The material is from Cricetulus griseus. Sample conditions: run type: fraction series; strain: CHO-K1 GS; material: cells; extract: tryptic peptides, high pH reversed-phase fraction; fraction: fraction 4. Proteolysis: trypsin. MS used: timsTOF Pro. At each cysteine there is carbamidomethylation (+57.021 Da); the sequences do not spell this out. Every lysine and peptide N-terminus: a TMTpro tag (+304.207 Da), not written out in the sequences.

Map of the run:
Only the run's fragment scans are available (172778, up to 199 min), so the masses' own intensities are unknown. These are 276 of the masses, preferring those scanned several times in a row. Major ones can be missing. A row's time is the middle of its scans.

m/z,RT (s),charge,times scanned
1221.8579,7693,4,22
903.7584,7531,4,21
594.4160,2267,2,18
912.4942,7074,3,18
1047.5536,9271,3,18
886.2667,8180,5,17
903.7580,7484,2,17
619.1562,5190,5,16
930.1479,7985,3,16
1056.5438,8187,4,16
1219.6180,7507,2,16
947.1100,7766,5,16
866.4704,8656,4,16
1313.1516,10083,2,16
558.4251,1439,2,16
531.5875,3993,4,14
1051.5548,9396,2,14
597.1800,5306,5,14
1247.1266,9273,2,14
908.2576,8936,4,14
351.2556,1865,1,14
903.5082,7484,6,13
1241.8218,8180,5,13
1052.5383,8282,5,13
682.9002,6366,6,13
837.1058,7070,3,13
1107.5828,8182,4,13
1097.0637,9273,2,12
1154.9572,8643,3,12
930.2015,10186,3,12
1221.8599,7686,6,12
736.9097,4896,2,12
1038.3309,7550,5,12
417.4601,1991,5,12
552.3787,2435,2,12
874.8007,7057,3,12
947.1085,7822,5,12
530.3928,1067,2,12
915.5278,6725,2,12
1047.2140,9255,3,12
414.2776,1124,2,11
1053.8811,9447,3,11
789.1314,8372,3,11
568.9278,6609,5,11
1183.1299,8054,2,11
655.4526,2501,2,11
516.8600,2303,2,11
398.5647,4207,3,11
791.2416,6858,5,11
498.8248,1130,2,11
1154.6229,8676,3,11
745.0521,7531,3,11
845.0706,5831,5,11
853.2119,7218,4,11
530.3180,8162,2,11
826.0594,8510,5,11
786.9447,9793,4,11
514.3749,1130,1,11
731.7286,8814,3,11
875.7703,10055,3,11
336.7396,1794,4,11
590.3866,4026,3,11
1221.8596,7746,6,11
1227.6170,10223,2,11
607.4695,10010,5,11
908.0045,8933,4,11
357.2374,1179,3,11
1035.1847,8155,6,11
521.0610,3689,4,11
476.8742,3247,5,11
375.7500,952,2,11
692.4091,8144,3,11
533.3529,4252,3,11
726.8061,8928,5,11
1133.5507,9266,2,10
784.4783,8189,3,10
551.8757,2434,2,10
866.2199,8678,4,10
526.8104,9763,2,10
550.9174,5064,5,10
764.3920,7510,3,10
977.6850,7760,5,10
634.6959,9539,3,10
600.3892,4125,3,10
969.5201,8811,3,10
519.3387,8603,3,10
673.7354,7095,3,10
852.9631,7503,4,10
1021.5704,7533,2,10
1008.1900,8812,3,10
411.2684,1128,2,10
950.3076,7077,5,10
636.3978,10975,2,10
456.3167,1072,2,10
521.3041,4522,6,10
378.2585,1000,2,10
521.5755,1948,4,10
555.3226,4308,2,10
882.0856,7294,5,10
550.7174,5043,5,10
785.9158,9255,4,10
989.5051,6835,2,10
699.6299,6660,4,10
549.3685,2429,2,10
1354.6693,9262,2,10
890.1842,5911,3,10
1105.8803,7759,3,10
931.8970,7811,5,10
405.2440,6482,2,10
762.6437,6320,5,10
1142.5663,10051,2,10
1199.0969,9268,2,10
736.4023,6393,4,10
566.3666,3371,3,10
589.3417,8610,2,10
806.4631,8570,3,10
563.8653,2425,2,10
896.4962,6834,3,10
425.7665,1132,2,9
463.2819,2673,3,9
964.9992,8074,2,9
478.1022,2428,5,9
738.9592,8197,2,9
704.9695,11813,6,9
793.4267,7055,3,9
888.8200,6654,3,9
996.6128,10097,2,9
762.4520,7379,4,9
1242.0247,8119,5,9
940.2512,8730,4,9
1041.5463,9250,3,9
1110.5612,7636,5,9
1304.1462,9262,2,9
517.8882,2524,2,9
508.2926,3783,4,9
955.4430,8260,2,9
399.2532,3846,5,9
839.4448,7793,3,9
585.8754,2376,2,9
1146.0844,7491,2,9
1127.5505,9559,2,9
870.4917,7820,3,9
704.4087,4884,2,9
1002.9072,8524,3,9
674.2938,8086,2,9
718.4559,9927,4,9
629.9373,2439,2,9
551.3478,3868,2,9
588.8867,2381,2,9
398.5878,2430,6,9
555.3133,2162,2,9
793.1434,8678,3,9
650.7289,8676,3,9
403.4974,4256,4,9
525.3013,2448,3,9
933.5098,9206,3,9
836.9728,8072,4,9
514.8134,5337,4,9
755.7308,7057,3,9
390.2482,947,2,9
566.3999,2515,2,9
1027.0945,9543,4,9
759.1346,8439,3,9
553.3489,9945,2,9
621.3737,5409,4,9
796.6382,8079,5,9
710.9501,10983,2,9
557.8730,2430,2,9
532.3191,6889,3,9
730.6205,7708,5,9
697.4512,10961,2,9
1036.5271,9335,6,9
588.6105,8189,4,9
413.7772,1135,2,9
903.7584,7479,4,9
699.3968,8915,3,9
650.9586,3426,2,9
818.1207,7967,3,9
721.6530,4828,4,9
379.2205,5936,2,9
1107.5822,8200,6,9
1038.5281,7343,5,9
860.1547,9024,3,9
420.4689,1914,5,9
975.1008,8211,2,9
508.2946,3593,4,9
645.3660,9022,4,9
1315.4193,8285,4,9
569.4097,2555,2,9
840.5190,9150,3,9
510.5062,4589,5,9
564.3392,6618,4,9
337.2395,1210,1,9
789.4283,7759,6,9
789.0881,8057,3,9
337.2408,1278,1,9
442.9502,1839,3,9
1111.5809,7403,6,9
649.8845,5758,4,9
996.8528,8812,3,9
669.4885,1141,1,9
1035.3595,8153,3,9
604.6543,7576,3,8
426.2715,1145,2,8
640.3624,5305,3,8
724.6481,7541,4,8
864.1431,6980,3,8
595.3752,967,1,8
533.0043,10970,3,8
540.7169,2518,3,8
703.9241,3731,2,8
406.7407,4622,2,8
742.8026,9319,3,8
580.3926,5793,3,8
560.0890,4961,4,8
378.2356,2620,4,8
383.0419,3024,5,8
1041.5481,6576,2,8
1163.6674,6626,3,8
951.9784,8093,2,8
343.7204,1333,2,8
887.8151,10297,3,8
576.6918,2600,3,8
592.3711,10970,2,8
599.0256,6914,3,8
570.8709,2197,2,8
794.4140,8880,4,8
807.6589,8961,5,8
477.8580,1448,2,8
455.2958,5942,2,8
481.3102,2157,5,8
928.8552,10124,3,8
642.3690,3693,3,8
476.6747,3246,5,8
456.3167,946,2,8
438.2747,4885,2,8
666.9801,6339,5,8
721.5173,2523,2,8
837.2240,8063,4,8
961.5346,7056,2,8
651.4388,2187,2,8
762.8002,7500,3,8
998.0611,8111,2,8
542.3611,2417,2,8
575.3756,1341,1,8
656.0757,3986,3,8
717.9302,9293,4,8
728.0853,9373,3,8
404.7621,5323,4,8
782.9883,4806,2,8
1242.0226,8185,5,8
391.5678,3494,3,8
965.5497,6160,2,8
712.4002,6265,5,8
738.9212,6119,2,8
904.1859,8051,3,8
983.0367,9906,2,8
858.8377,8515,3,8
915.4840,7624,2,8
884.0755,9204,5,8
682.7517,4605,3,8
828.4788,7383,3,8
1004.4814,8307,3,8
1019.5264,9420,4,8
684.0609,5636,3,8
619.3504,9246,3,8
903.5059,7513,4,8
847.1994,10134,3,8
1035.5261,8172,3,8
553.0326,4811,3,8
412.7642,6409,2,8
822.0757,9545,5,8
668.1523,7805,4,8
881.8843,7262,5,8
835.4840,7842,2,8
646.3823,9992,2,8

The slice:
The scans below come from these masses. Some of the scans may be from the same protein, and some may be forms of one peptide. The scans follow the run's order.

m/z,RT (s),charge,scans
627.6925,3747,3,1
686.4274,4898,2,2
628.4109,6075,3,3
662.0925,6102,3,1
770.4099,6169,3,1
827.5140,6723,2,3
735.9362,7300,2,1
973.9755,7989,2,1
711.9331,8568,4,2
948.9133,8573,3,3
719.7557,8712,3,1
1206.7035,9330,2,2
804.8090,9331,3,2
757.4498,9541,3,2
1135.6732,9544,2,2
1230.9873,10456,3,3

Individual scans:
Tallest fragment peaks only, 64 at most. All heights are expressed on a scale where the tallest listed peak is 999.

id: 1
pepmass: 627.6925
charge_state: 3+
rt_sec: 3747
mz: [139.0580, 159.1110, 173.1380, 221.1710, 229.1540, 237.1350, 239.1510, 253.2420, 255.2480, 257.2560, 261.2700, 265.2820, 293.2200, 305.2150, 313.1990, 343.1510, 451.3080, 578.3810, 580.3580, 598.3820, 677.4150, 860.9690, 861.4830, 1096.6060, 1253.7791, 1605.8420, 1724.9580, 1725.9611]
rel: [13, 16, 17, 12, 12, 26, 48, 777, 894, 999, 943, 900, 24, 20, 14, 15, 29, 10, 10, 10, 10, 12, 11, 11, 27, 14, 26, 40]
Peptide: KGGGSGACFK
Posterior probability: 0.60
Source protein: Gag polyprotein (gag, A0A7T1TE35), if the peptide is right
Fragment annotation: 598.3820 [y2], 305.2150 [cleaved tag]

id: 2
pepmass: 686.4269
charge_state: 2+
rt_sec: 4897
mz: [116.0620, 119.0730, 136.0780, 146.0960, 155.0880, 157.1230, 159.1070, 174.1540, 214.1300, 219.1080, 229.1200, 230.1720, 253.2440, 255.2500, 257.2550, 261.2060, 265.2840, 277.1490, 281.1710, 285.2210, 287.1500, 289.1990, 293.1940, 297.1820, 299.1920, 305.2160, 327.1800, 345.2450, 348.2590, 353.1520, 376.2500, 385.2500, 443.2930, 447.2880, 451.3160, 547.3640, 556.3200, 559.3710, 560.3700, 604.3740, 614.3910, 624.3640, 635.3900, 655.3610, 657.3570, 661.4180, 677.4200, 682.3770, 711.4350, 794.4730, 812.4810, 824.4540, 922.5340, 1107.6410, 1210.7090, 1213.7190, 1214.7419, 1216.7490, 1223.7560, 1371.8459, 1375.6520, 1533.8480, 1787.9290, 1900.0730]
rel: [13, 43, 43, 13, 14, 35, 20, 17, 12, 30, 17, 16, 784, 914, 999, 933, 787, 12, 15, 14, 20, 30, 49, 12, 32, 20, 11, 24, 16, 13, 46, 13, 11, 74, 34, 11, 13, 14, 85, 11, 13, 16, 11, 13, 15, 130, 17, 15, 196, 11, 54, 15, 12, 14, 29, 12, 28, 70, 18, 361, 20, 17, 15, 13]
Peptide: AAITPYK
Posterior probability: 0.90
Source protein: Gag polyprotein (gag, A0A7T1TE35)
Fragment annotation: 451.3160 [y1], 711.4350 [y3], 812.4810 [y4], 376.2500 [b1], 447.2880 [b2], 560.3700 [b3], 661.4180 [b4], 794.4730 [y4-H2O], 348.2590 [a1], 677.4200 [p-H2O²⁺], 1371.8459 [p], 136.0780 [Y immonium], 305.2160 [cleaved tag]

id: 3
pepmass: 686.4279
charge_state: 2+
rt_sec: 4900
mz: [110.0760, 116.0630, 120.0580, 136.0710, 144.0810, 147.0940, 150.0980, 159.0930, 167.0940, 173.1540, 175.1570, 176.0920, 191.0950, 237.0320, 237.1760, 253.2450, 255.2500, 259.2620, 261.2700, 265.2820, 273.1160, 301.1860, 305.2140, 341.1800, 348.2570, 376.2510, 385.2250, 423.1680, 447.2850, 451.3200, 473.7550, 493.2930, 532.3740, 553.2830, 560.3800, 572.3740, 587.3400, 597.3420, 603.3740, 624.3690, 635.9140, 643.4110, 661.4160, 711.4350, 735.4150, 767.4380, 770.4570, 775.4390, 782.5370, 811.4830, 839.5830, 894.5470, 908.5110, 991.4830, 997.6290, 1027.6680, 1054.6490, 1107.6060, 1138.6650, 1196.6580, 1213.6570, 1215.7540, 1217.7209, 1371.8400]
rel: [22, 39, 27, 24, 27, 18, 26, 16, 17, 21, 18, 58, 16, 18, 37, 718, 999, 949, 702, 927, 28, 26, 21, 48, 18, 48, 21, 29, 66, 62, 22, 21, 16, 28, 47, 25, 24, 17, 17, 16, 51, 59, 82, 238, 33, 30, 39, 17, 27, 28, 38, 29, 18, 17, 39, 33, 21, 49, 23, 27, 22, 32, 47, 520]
Same precursor as scan 2 and at about the same time. Recurring here: that scan's b1, b2, b3, b4, y1 and y3.
Peptide: AAITPYK
Posterior probability: 0.90
Source protein: Gag polyprotein (gag, A0A7T1TE35)
Fragment annotation: 451.3200 [y1], 711.4350 [y3], 376.2510 [b1], 447.2850 [b2], 560.3800 [b3], 661.4160 [b4], 643.4110 [b4-H2O], 348.2570 [a1], 532.3740 [a3], 1371.8400 [p], 305.2140 [cleaved tag]

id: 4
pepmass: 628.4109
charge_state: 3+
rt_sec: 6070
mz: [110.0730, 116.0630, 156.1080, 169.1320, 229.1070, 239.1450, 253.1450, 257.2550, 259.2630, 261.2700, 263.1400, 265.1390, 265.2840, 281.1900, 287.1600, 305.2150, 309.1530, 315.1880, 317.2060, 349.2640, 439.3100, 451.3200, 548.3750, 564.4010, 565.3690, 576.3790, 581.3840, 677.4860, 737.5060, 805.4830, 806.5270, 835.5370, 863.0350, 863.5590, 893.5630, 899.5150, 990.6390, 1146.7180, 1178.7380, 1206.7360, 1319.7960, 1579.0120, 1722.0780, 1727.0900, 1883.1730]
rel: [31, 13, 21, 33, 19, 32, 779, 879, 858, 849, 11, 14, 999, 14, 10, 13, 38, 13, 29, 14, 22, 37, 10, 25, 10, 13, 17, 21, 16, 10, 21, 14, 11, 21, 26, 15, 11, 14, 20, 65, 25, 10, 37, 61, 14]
Peptide: KGPVSELLK
Posterior probability: 0.90
Source protein: Cathepsin D (Ctsd, G3I4W7)
Fragment annotation: 451.3200 [y1], 564.4010 [y2], 677.4860 [y3], 806.5270 [y4], 893.5630 [y5], 1146.7180 [y8], 737.5060 [b1], 1206.7360 [b6], 1319.7960 [b7], 1178.7380 [a6], 305.2150 [cleaved tag]

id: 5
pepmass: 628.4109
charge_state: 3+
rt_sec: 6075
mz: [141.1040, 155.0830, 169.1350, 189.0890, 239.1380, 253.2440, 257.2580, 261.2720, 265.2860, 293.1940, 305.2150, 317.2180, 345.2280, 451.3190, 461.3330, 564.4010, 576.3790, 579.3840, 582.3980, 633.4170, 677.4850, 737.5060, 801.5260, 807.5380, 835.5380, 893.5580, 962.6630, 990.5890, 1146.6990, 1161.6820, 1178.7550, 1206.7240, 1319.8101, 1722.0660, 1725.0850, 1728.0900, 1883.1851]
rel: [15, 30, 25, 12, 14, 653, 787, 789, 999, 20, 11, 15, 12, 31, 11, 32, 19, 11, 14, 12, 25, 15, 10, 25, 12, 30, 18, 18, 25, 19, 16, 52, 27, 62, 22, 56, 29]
The same precursor as scan 4 and at about the same time. Recurring here: scan 4's b1, b6, b7, y1, y2, y3, y5 and y8.
Peptide: KGPVSELLK
Posterior probability: 0.85
Source protein: Cathepsin D (Ctsd, G3I4W7)
Fragment annotation: 451.3190 [y1], 564.4010 [y2], 677.4850 [y3], 893.5580 [y5], 1146.6990 [y8], 737.5060 [b1], 1206.7240 [b6], 1319.8101 [b7], 305.2150 [cleaved tag]

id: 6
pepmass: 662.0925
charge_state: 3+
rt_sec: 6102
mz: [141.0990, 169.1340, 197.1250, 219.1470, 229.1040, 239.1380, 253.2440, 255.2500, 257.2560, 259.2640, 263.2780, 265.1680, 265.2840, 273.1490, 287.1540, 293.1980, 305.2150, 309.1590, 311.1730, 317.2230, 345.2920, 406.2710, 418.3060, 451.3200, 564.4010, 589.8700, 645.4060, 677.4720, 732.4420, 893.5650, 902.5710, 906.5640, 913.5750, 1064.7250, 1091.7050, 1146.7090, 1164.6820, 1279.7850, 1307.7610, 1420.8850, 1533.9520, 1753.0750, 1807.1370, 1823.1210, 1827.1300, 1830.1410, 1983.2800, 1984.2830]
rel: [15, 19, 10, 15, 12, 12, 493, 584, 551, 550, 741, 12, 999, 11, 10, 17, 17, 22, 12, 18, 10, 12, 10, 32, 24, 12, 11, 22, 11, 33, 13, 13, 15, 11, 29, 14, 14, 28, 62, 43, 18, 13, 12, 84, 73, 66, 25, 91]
Relative to scan 4, the neutral mass is about 101.04 Da heavier. The peaks in common include that scan's y1, y2, y5 and y8. Moved by the same mass: scan 4's b6 to 1307.7610 (b7 here).
Peptide: TKGPVSELLK
Posterior probability: 0.80
Source protein: Cathepsin D (Ctsd, G3I4W7), if the peptide is right
Fragment annotation: 451.3200 [y1], 564.4010 [y2], 893.5650 [y5], 1146.7090 [y8], 1091.7050 [b5], 589.8700 [b6²⁺], 1307.7610 [b7], 1420.8850 [b8], 1533.9520 [b9], 1279.7850 [a7], 305.2150 [cleaved tag]

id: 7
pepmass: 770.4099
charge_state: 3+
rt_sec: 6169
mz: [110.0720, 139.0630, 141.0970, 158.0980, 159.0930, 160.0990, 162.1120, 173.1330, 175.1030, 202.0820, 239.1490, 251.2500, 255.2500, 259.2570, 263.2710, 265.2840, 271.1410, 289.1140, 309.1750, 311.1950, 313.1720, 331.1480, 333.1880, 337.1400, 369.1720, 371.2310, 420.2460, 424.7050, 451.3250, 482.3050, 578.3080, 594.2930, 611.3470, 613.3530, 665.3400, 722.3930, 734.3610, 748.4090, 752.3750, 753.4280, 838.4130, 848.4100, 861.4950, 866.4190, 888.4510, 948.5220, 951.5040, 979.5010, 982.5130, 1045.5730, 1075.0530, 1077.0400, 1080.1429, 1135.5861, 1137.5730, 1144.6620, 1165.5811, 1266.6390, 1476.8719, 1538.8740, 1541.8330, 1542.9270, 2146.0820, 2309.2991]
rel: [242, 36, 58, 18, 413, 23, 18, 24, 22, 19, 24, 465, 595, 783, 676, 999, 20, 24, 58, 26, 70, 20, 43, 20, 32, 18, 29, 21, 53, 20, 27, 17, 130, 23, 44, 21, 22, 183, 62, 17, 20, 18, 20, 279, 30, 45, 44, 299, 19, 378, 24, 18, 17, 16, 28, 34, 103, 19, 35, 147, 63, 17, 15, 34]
Peptide: DTGSSNLWVPSIHCK
Posterior probability: 0.99
Source protein: Cathepsin D (Ctsd, G3I4W7)
Fragment annotation: 451.3250 [y1], 611.3470 [y2], 748.4090 [y3], 861.4950 [y4], 948.5220 [y5], 1045.5730 [y6], 1144.6620 [y7], 420.2460 [b1], 578.3080 [b3], 665.3400 [b4], 752.3750 [b5], 866.4190 [b6], 979.5010 [b7], 1165.5811 [b8], 734.3610 [b5-H2O], 848.4100 [b6-H2O], 951.5040 [a7], 289.1140 [internal SSN], 110.0720 [H immonium], 159.0930 [W immonium]

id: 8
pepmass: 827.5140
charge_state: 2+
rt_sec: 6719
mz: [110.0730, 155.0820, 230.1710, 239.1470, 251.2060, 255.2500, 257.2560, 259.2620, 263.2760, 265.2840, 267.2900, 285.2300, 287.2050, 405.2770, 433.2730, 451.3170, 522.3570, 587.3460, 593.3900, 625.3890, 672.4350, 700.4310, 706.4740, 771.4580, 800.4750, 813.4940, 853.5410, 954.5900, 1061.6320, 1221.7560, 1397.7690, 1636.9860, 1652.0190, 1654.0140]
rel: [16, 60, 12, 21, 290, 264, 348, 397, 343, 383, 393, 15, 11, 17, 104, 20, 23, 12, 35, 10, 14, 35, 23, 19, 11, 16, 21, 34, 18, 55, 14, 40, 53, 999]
Peptide: QPGITFIAAK
Posterior probability: 0.90
Source protein: Cathepsin D (Ctsd, G3I4W7)
Fragment annotation: 451.3170 [y1], 522.3570 [y2], 593.3900 [y3], 706.4740 [y4], 853.5410 [y5], 954.5900 [y6], 1221.7560 [y9], 433.2730 [b1], 587.3460 [b3], 700.4310 [b4], 1061.6320 [b7], 405.2770 [a1], 672.4350 [a4], 1654.0140 [p]

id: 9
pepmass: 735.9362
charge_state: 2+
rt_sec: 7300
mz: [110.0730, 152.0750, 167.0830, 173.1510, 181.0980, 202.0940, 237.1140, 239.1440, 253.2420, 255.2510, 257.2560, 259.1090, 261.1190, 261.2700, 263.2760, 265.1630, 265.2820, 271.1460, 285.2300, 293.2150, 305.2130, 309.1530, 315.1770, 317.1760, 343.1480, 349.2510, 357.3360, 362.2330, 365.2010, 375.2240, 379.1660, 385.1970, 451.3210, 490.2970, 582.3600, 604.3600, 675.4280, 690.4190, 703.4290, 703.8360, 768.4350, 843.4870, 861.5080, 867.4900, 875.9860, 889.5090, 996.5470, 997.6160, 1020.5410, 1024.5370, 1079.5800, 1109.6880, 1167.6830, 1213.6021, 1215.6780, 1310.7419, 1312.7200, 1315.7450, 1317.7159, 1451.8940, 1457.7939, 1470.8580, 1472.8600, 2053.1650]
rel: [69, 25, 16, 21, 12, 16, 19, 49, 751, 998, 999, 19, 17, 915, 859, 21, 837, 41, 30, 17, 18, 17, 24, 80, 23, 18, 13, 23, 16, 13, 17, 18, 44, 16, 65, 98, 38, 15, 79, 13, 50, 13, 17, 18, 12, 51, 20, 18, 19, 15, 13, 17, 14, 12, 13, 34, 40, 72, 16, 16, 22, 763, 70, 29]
Peptide: GLEVWMK
Posterior probability: 0.90
Source protein: Gag polyprotein (gag, A0A7T1TE35)
Fragment annotation: 451.3210 [y1], 582.3600 [y2], 768.4350 [y3], 996.5470 [y5], 362.2330 [b1], 604.3600 [b3], 703.4290 [b4], 889.5090 [b5], 1020.5410 [b6], 861.5080 [a5], 1470.8580 [p], 305.2130 [cleaved tag]

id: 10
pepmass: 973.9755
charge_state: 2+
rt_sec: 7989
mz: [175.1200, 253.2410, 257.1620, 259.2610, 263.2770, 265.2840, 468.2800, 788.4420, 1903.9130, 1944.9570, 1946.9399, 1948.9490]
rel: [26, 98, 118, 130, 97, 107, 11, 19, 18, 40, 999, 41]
Peptide: YCMTPSDWTNLVR
Posterior probability: 0.90
Source protein: Gag polyprotein (gag, A0A7T1TE35)
Fragment annotation: 175.1200 [y1], 788.4420 [y6], 468.2800 [b1], 257.1620 [y2-NH3], 1946.9399 [p]

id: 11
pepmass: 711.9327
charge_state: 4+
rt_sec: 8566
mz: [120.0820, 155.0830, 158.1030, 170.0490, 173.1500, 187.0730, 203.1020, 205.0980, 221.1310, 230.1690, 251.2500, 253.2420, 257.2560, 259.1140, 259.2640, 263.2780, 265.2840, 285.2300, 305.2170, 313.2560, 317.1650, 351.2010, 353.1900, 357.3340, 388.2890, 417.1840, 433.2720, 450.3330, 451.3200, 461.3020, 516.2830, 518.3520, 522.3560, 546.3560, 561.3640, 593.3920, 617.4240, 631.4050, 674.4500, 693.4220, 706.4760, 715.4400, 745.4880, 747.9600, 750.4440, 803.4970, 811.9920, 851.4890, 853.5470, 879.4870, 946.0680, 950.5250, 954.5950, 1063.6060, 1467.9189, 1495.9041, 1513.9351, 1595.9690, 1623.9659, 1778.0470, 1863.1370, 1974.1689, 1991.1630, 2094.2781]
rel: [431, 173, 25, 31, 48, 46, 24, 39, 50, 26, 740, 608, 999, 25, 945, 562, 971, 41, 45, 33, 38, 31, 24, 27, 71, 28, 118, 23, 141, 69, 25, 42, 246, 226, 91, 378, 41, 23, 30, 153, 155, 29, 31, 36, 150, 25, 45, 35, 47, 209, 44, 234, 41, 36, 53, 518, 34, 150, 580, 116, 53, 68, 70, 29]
Relative to scan 8, the neutral mass is about 1190.69 Da heavier. Shared peaks include scan 8's b1, y1, y2, y3, y4, y5 and y6. Shifted by that mass: that scan's b3 to 1778.0470 (b11 here).
Peptide: QIFGEAIKQPGITFIAAK
Posterior probability: 0.99
Source protein: Cathepsin D (Ctsd, G3I4W7)
Fragment annotation: 451.3200 [y1], 522.3560 [y2], 593.3920 [y3], 706.4760 [y4], 853.5470 [y5], 954.5950 [y6], 433.2720 [b1], 546.3560 [b2], 693.4220 [b3], 750.4440 [b4], 879.4870 [b5], 950.5250 [b6], 1063.6060 [b7], 1495.9041 [b8], 1623.9659 [b9], 1778.0470 [b11], 946.0680 [b12²⁺], 1974.1689 [b13-H2O], 851.4890 [a5], 1467.9189 [a8], 1595.9690 [a9], 516.2830 [internal PGITF], 674.4500 [internal IKQ], 715.4400 [internal KQPG], 745.4880 [internal AIKQ], 120.0820 [F immonium]

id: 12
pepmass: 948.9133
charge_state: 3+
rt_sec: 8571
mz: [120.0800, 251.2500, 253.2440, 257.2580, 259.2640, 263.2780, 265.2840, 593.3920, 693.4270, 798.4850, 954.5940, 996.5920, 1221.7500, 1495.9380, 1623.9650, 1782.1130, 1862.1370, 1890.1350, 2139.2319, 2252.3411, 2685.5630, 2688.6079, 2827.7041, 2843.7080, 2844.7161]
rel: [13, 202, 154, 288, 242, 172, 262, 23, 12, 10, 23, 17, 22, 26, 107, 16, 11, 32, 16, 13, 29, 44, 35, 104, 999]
The same neutral mass as scan 11, in a different charge state and at about the same time. The peaks in common include scan 11's b3, b9, y3 and y6.
Peptide: QIFGEAIKQPGITFIAAK
Posterior probability: 0.90
Source protein: Cathepsin D (Ctsd, G3I4W7)
Fragment annotation: 593.3920 [y3], 954.5940 [y6], 1221.7500 [y9], 1782.1130 [y11], 693.4270 [b3], 1495.9380 [b8], 1623.9650 [b9], 996.5920 [b13²⁺], 2139.2319 [b14], 2252.3411 [b15], 2844.7161 [p], 120.0800 [F immonium]

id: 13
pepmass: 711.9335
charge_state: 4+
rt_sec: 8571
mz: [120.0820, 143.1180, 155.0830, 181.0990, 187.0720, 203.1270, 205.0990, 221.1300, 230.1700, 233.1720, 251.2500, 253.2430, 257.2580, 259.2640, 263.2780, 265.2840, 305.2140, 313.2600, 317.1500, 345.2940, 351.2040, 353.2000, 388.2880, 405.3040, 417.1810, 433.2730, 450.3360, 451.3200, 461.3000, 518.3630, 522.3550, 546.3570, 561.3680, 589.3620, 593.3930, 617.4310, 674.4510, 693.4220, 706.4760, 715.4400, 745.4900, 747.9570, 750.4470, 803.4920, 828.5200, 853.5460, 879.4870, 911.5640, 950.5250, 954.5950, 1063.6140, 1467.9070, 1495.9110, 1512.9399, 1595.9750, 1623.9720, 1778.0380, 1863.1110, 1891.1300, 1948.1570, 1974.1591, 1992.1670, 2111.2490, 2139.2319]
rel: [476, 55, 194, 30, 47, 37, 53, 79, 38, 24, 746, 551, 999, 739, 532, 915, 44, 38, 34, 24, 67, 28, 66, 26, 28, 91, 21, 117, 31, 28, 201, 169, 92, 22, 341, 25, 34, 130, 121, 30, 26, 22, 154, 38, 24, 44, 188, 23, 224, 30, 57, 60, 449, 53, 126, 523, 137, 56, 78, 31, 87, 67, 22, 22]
Same precursor as scan 11 and at about the same time. Recurring here: that scan's b9, b11, y1, y2, y3, y4, y5 and y6.
Peptide: QIFGEAIKQPGITFIAAK
Posterior probability: 0.99
Source protein: Cathepsin D (Ctsd, G3I4W7)
Fragment annotation: 451.3200 [y1], 522.3550 [y2], 593.3930 [y3], 706.4760 [y4], 853.5460 [y5], 954.5950 [y6], 433.2730 [b1], 546.3570 [b2], 693.4220 [b3], 750.4470 [b4], 879.4870 [b5], 950.5250 [b6], 1063.6140 [b7], 1495.9110 [b8], 1623.9720 [b9], 1778.0380 [b11], 1891.1300 [b12], 1992.1670 [b13], 2139.2319 [b14], 803.4920 [b9-H2O²⁺], 1974.1591 [b13-H2O], 518.3630 [a2], 1467.9070 [a8], 1595.9750 [a9], 2111.2490 [a14], 617.4310 [internal AIK], 674.4510 [internal IKQ], 715.4400 [internal KQPG], 745.4900 [internal AIKQ], 120.0820 [F immonium], 305.2140 [cleaved tag]

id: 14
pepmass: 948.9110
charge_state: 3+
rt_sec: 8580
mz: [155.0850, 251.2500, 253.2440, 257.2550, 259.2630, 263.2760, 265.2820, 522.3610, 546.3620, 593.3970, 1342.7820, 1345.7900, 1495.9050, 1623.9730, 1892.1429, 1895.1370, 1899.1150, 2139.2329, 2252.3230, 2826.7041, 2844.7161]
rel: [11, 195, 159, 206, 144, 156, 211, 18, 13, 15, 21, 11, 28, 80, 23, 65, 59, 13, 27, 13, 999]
The same neutral mass as scan 13, at another charge and at about the same time. Shared peaks include scan 13's b2, b8, b9, b14, y2 and y3.
Peptide: QIFGEAIKQPGITFIAAK
Posterior probability: 0.90
Source protein: Cathepsin D (Ctsd, G3I4W7)
Fragment annotation: 522.3610 [y2], 593.3970 [y3], 546.3620 [b2], 1495.9050 [b8], 1623.9730 [b9], 2139.2329 [b14], 2252.3230 [b15], 2844.7161 [p]

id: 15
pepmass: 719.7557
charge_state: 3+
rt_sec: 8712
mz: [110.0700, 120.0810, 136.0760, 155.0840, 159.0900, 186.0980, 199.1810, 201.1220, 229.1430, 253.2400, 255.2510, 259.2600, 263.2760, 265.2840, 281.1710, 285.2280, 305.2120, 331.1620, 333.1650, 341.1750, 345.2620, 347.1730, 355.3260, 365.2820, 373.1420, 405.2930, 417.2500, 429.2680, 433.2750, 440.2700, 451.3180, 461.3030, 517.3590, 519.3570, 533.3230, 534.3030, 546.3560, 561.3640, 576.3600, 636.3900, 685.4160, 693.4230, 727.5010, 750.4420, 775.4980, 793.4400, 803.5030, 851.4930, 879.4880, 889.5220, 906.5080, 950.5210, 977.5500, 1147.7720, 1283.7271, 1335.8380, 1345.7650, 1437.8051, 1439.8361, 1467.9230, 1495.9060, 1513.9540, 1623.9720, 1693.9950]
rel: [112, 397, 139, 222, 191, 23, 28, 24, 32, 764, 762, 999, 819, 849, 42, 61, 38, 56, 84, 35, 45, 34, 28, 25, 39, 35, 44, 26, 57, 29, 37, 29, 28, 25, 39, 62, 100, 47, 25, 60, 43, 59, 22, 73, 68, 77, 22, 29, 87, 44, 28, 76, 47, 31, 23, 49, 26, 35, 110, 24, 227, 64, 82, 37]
Relative to scan 11, the neutral mass is about 687.46 Da lighter. Recurring here: scan 11's b1, b2, b3, b4, b5, b6, b8 and b9.
Peptide: QIFGEAIKQPGITF
Posterior probability: 0.90
Source protein: Cathepsin D (Ctsd, G3I4W7)
Fragment annotation: 433.2750 [b1], 546.3560 [b2], 693.4230 [b3], 750.4420 [b4], 879.4880 [b5], 950.5210 [b6], 1495.9060 [b8], 1623.9720 [b9], 889.5220 [b11²⁺], 851.4930 [a5], 120.0810 [F immonium], 305.2120 [cleaved tag]

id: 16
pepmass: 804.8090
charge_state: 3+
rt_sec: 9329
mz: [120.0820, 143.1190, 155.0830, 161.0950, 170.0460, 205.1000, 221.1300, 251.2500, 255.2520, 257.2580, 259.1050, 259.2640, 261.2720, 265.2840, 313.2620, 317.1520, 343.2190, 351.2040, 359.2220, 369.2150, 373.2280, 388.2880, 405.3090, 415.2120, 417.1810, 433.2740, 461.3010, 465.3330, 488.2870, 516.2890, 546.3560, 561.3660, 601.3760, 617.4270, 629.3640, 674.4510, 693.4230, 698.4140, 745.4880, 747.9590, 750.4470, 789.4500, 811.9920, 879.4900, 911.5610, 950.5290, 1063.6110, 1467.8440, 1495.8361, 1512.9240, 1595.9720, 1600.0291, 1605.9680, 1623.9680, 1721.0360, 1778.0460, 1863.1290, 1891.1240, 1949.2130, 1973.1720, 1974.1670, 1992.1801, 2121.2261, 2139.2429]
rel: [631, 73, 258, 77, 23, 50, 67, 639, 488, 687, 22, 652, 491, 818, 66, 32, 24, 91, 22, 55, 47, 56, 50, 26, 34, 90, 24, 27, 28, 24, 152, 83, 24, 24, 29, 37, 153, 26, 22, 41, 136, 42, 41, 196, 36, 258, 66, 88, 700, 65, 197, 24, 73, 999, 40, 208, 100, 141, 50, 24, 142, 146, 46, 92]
Relative to scan 15, this peptide measures about 255.16 Da heavier. Shared peaks include scan 15's b1, b2, b3, b4, b5, b6 and b9.
Peptide: QIFGEAIKQPGITFIAA
Posterior probability: 0.99
Source protein: Cathepsin D (Ctsd, G3I4W7)
Fragment annotation: 161.0950 [y2], 789.4500 [y8], 433.2740 [b1], 546.3560 [b2], 693.4230 [b3], 750.4470 [b4], 879.4900 [b5], 950.5290 [b6], 1063.6110 [b7], 1623.9680 [b9], 1721.0360 [b10], 1778.0460 [b11], 1891.1240 [b12], 1992.1801 [b13], 2139.2429 [b14], 1605.9680 [b9-H2O], 1974.1670 [b13-H2O], 2121.2261 [b14-H2O], 1595.9720 [a9], 1863.1290 [a12], 369.2150 [internal PGIT], 617.4270 [internal AIK], 629.3640 [internal PGITFI], 674.4510 [internal IKQ], 745.4880 [internal AIKQ], 120.0820 [F immonium]

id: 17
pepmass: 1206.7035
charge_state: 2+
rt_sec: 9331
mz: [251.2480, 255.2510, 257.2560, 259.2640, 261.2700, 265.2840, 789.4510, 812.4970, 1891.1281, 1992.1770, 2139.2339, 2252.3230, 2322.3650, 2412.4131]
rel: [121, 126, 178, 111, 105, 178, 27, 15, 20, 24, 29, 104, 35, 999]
Same neutral mass as scan 16, at another charge and at about the same time. Recurring here: scan 16's b12, b13, b14 and y8.
Peptide: QIFGEAIKQPGITFIAA
Posterior probability: 0.90
Source protein: Cathepsin D (Ctsd, G3I4W7)
Fragment annotation: 789.4510 [y8], 812.4970 [b9²⁺], 1891.1281 [b12], 1992.1770 [b13], 2139.2339 [b14], 2252.3230 [b15], 2412.4131 [p]

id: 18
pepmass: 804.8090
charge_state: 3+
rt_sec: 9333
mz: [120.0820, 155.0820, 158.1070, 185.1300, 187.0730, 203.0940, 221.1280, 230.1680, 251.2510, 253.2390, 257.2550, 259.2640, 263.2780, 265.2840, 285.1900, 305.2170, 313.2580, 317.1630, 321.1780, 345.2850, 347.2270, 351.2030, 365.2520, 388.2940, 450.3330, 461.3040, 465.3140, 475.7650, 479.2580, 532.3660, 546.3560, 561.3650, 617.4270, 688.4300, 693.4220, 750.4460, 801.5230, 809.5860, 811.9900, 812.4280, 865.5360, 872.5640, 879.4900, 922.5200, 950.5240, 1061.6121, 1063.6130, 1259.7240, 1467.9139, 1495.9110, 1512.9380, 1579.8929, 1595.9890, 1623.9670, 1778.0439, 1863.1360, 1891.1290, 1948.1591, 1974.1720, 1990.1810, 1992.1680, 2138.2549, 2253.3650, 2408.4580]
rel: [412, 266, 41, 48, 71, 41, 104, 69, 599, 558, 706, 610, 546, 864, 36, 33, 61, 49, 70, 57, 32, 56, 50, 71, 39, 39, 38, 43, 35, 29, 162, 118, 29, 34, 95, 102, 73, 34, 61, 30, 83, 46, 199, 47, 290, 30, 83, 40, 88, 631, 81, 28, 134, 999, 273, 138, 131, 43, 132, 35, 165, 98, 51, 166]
Same precursor as scan 16 and at about the same time. Shared peaks include that scan's b4, b5, b6, b7, b9, b11, b12 and b13.
Peptide: QIFGEAIKQPGITFIAA
Posterior probability: 0.99
Source protein: Cathepsin D (Ctsd, G3I4W7)
Fragment annotation: 546.3560 [b2], 693.4220 [b3], 750.4460 [b4], 879.4900 [b5], 950.5240 [b6], 1063.6130 [b7], 1495.9110 [b8], 1623.9670 [b9], 1778.0439 [b11], 1891.1290 [b12], 1992.1680 [b13], 1974.1720 [b13-H2O], 1061.6121 [b14-NH3²⁺], 1467.9139 [a8], 1863.1360 [a12], 617.4270 [internal AIK], 120.0820 [F immonium]

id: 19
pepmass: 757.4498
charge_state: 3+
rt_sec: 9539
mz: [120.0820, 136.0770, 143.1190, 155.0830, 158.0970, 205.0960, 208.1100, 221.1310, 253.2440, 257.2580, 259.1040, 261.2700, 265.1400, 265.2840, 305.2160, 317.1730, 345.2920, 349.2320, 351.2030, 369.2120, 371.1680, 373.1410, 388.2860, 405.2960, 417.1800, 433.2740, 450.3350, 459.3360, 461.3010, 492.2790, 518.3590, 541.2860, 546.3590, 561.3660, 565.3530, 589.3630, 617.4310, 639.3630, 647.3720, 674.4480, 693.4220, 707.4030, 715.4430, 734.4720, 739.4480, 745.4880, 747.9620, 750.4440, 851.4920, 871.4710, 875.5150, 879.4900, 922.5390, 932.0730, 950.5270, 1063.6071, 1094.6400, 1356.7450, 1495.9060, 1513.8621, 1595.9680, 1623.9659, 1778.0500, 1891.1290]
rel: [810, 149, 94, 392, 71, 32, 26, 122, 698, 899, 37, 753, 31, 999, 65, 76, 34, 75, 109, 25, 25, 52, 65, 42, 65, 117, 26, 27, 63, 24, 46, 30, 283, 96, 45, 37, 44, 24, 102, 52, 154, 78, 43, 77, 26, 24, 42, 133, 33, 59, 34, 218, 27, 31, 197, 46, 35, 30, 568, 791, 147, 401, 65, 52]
Relative to scan 15, this peptide measures about 113.08 Da heavier. The peaks in common include scan 15's b1, b2, b3, b4, b5, b6, b8 and b9.
Peptide: QIFGEAIKQPGITFI
Posterior probability: 0.99
Source protein: Cathepsin D (Ctsd, G3I4W7)
Fragment annotation: 647.3720 [y6], 433.2740 [b1], 546.3590 [b2], 693.4220 [b3], 750.4440 [b4], 879.4900 [b5], 950.5270 [b6], 1063.6071 [b7], 1495.9060 [b8], 1623.9659 [b9], 1778.0500 [b11], 1891.1290 [b12], 739.4480 [b8-H2O²⁺], 518.3590 [a2], 851.4920 [a5], 1595.9680 [a9], 369.2120 [internal PGIT], 617.4310 [internal AIK], 674.4480 [internal IKQ], 715.4430 [internal KQPG], 745.4880 [internal AIKQ], 120.0820 [F immonium], 305.2160 [cleaved tag]

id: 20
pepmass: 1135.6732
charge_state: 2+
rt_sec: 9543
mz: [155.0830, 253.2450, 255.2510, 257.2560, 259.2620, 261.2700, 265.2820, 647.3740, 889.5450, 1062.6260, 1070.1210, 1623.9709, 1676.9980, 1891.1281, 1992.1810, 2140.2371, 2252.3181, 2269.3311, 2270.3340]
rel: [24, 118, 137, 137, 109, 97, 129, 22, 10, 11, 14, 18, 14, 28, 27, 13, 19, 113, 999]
Same neutral mass as scan 19, in a different charge state and at about the same time. The peaks in common include scan 19's b9, b12 and y6.
Peptide: QIFGEAIKQPGITFI
Posterior probability: 0.90
Source protein: Cathepsin D (Ctsd, G3I4W7)
Fragment annotation: 647.3740 [y6], 1623.9709 [b9], 1891.1281 [b12], 1992.1810 [b13], 1070.1210 [b14²⁺], 2270.3340 [p]

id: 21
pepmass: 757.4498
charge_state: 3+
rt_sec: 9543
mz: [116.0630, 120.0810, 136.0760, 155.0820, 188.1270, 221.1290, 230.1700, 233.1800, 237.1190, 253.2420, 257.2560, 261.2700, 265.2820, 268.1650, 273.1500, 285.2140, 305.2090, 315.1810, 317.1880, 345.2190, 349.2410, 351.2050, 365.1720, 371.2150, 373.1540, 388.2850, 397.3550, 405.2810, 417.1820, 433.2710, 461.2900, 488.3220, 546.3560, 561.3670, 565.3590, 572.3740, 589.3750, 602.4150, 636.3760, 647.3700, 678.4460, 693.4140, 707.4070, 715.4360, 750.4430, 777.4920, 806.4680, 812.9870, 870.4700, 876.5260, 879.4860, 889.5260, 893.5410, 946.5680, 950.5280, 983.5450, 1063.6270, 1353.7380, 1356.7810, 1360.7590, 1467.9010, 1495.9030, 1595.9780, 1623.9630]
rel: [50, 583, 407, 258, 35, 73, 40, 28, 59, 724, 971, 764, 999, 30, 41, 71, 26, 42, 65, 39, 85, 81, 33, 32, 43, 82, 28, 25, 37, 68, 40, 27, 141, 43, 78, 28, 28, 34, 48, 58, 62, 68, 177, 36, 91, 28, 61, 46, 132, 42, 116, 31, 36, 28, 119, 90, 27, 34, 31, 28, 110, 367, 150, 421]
Same precursor as scan 19 and at about the same time. The peaks in common include scan 19's b2, b3, b4, b5, b6, b8, b9 and y6.
Peptide: QIFGEAIKQPGITFI
Posterior probability: 0.99
Source protein: Cathepsin D (Ctsd, G3I4W7)
Fragment annotation: 647.3700 [y6], 433.2710 [b1], 546.3560 [b2], 693.4140 [b3], 750.4430 [b4], 879.4860 [b5], 950.5280 [b6], 1495.9030 [b8], 1623.9630 [b9], 889.5260 [b11²⁺], 405.2810 [a1], 1595.9780 [a9], 268.1650 [internal PGI], 715.4360 [internal KQPG], 120.0810 [F immonium]

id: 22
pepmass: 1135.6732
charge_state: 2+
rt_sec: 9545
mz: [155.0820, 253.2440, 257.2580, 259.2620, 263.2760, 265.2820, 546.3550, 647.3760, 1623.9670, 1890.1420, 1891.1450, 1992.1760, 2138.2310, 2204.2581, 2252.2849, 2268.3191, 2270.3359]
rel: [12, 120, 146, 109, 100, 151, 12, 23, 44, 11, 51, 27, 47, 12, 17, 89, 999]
Same precursor as scan 20 and at about the same time. Recurring here: that scan's b9, b12, b13 and y6.
Peptide: QIFGEAIKQPGITFI
Posterior probability: 0.90
Source protein: Cathepsin D (Ctsd, G3I4W7)
Fragment annotation: 647.3760 [y6], 546.3550 [b2], 1623.9670 [b9], 1891.1450 [b12], 1992.1760 [b13], 2270.3359 [p]

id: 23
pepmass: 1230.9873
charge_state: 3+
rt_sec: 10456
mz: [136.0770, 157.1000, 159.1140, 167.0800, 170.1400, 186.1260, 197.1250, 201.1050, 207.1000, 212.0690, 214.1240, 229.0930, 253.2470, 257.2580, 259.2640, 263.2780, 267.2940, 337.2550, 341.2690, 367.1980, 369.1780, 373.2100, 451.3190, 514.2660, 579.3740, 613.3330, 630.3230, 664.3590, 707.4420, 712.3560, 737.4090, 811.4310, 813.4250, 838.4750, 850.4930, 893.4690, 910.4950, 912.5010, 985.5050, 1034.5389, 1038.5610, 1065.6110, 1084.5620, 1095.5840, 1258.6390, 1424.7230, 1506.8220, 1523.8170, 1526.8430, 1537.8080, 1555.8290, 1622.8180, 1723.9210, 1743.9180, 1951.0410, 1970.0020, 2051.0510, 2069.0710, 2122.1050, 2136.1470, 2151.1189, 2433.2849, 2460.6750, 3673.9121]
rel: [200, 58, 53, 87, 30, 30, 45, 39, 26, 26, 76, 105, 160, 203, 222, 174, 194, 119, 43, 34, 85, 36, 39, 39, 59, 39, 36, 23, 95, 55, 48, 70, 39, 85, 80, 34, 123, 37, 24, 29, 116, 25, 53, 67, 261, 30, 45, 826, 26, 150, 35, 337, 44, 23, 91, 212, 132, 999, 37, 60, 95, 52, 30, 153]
Peptide: FDGILGMGYPSISVNNVVPVFDNLMQQK
Posterior probability: 0.99
Source protein: Cathepsin D (Ctsd, G3I4W7)
Fragment annotation: 451.3190 [y1], 579.3740 [y2], 707.4420 [y3], 838.4750 [y4], 1065.6110 [y6], 664.3590 [y8²⁺], 1523.8170 [y10], 2136.1470 [y16], 2433.2849 [y19], 737.4090 [b4], 850.4930 [b5], 1038.5610 [b7], 1095.5840 [b8], 1258.6390 [b9], 1555.8290 [b12], 1970.0020 [b16], 2069.0710 [b17], 1506.8220 [y10-NH3], 1424.7230 [b11-H2O], 1537.8080 [b12-H2O], 1723.9210 [b14-H2O], 2051.0510 [b17-H2O], 2151.1189 [b18-NH3], 229.0930 [internal NN], 136.0770 [Y immonium]

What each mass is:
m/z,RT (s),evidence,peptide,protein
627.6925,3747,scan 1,KGGGSGACFK (uncertain),"gag, if the peptide is right"
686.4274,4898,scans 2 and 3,AAITPYK,gag
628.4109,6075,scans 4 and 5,KGPVSELLK,Ctsd
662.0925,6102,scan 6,TKGPVSELLK (uncertain),"Ctsd, if the peptide is right"
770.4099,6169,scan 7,DTGSSNLWVPSIHCK,Ctsd
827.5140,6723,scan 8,QPGITFIAAK,Ctsd
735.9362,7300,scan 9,GLEVWMK,gag
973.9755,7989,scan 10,YCMTPSDWTNLVR,gag
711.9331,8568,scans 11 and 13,QIFGEAIKQPGITFIAAK,Ctsd
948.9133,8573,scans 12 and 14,QIFGEAIKQPGITFIAAK,Ctsd
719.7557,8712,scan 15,QIFGEAIKQPGITF,Ctsd
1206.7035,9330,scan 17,QIFGEAIKQPGITFIAA,Ctsd
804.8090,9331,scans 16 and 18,QIFGEAIKQPGITFIAA,Ctsd
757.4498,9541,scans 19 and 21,QIFGEAIKQPGITFI,Ctsd
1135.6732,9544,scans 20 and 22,QIFGEAIKQPGITFI,Ctsd
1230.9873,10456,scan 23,FDGILGMGYPSISVNNVVPVFDNLMQQK,Ctsd

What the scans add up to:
- Scans 2, 3, 9 and 10: 3 peptides of Gag polyprotein (gag, A0A7T1TE35). These scans cover residues 282-294, 425-431 and 434-440 of its 596 residues. Scan 1 may belong here too.
- Scans 4, 5, 7, 8, 11, 12, 13, 14, 15, 16, 17, 18, 19, 20, 21, 22 and 23: 8 peptides of Cathepsin D (Ctsd, G3I4W7). These scans cover residues 64-72, 97-111 and 173-218 of its 408 residues. Scan 6 may belong here too.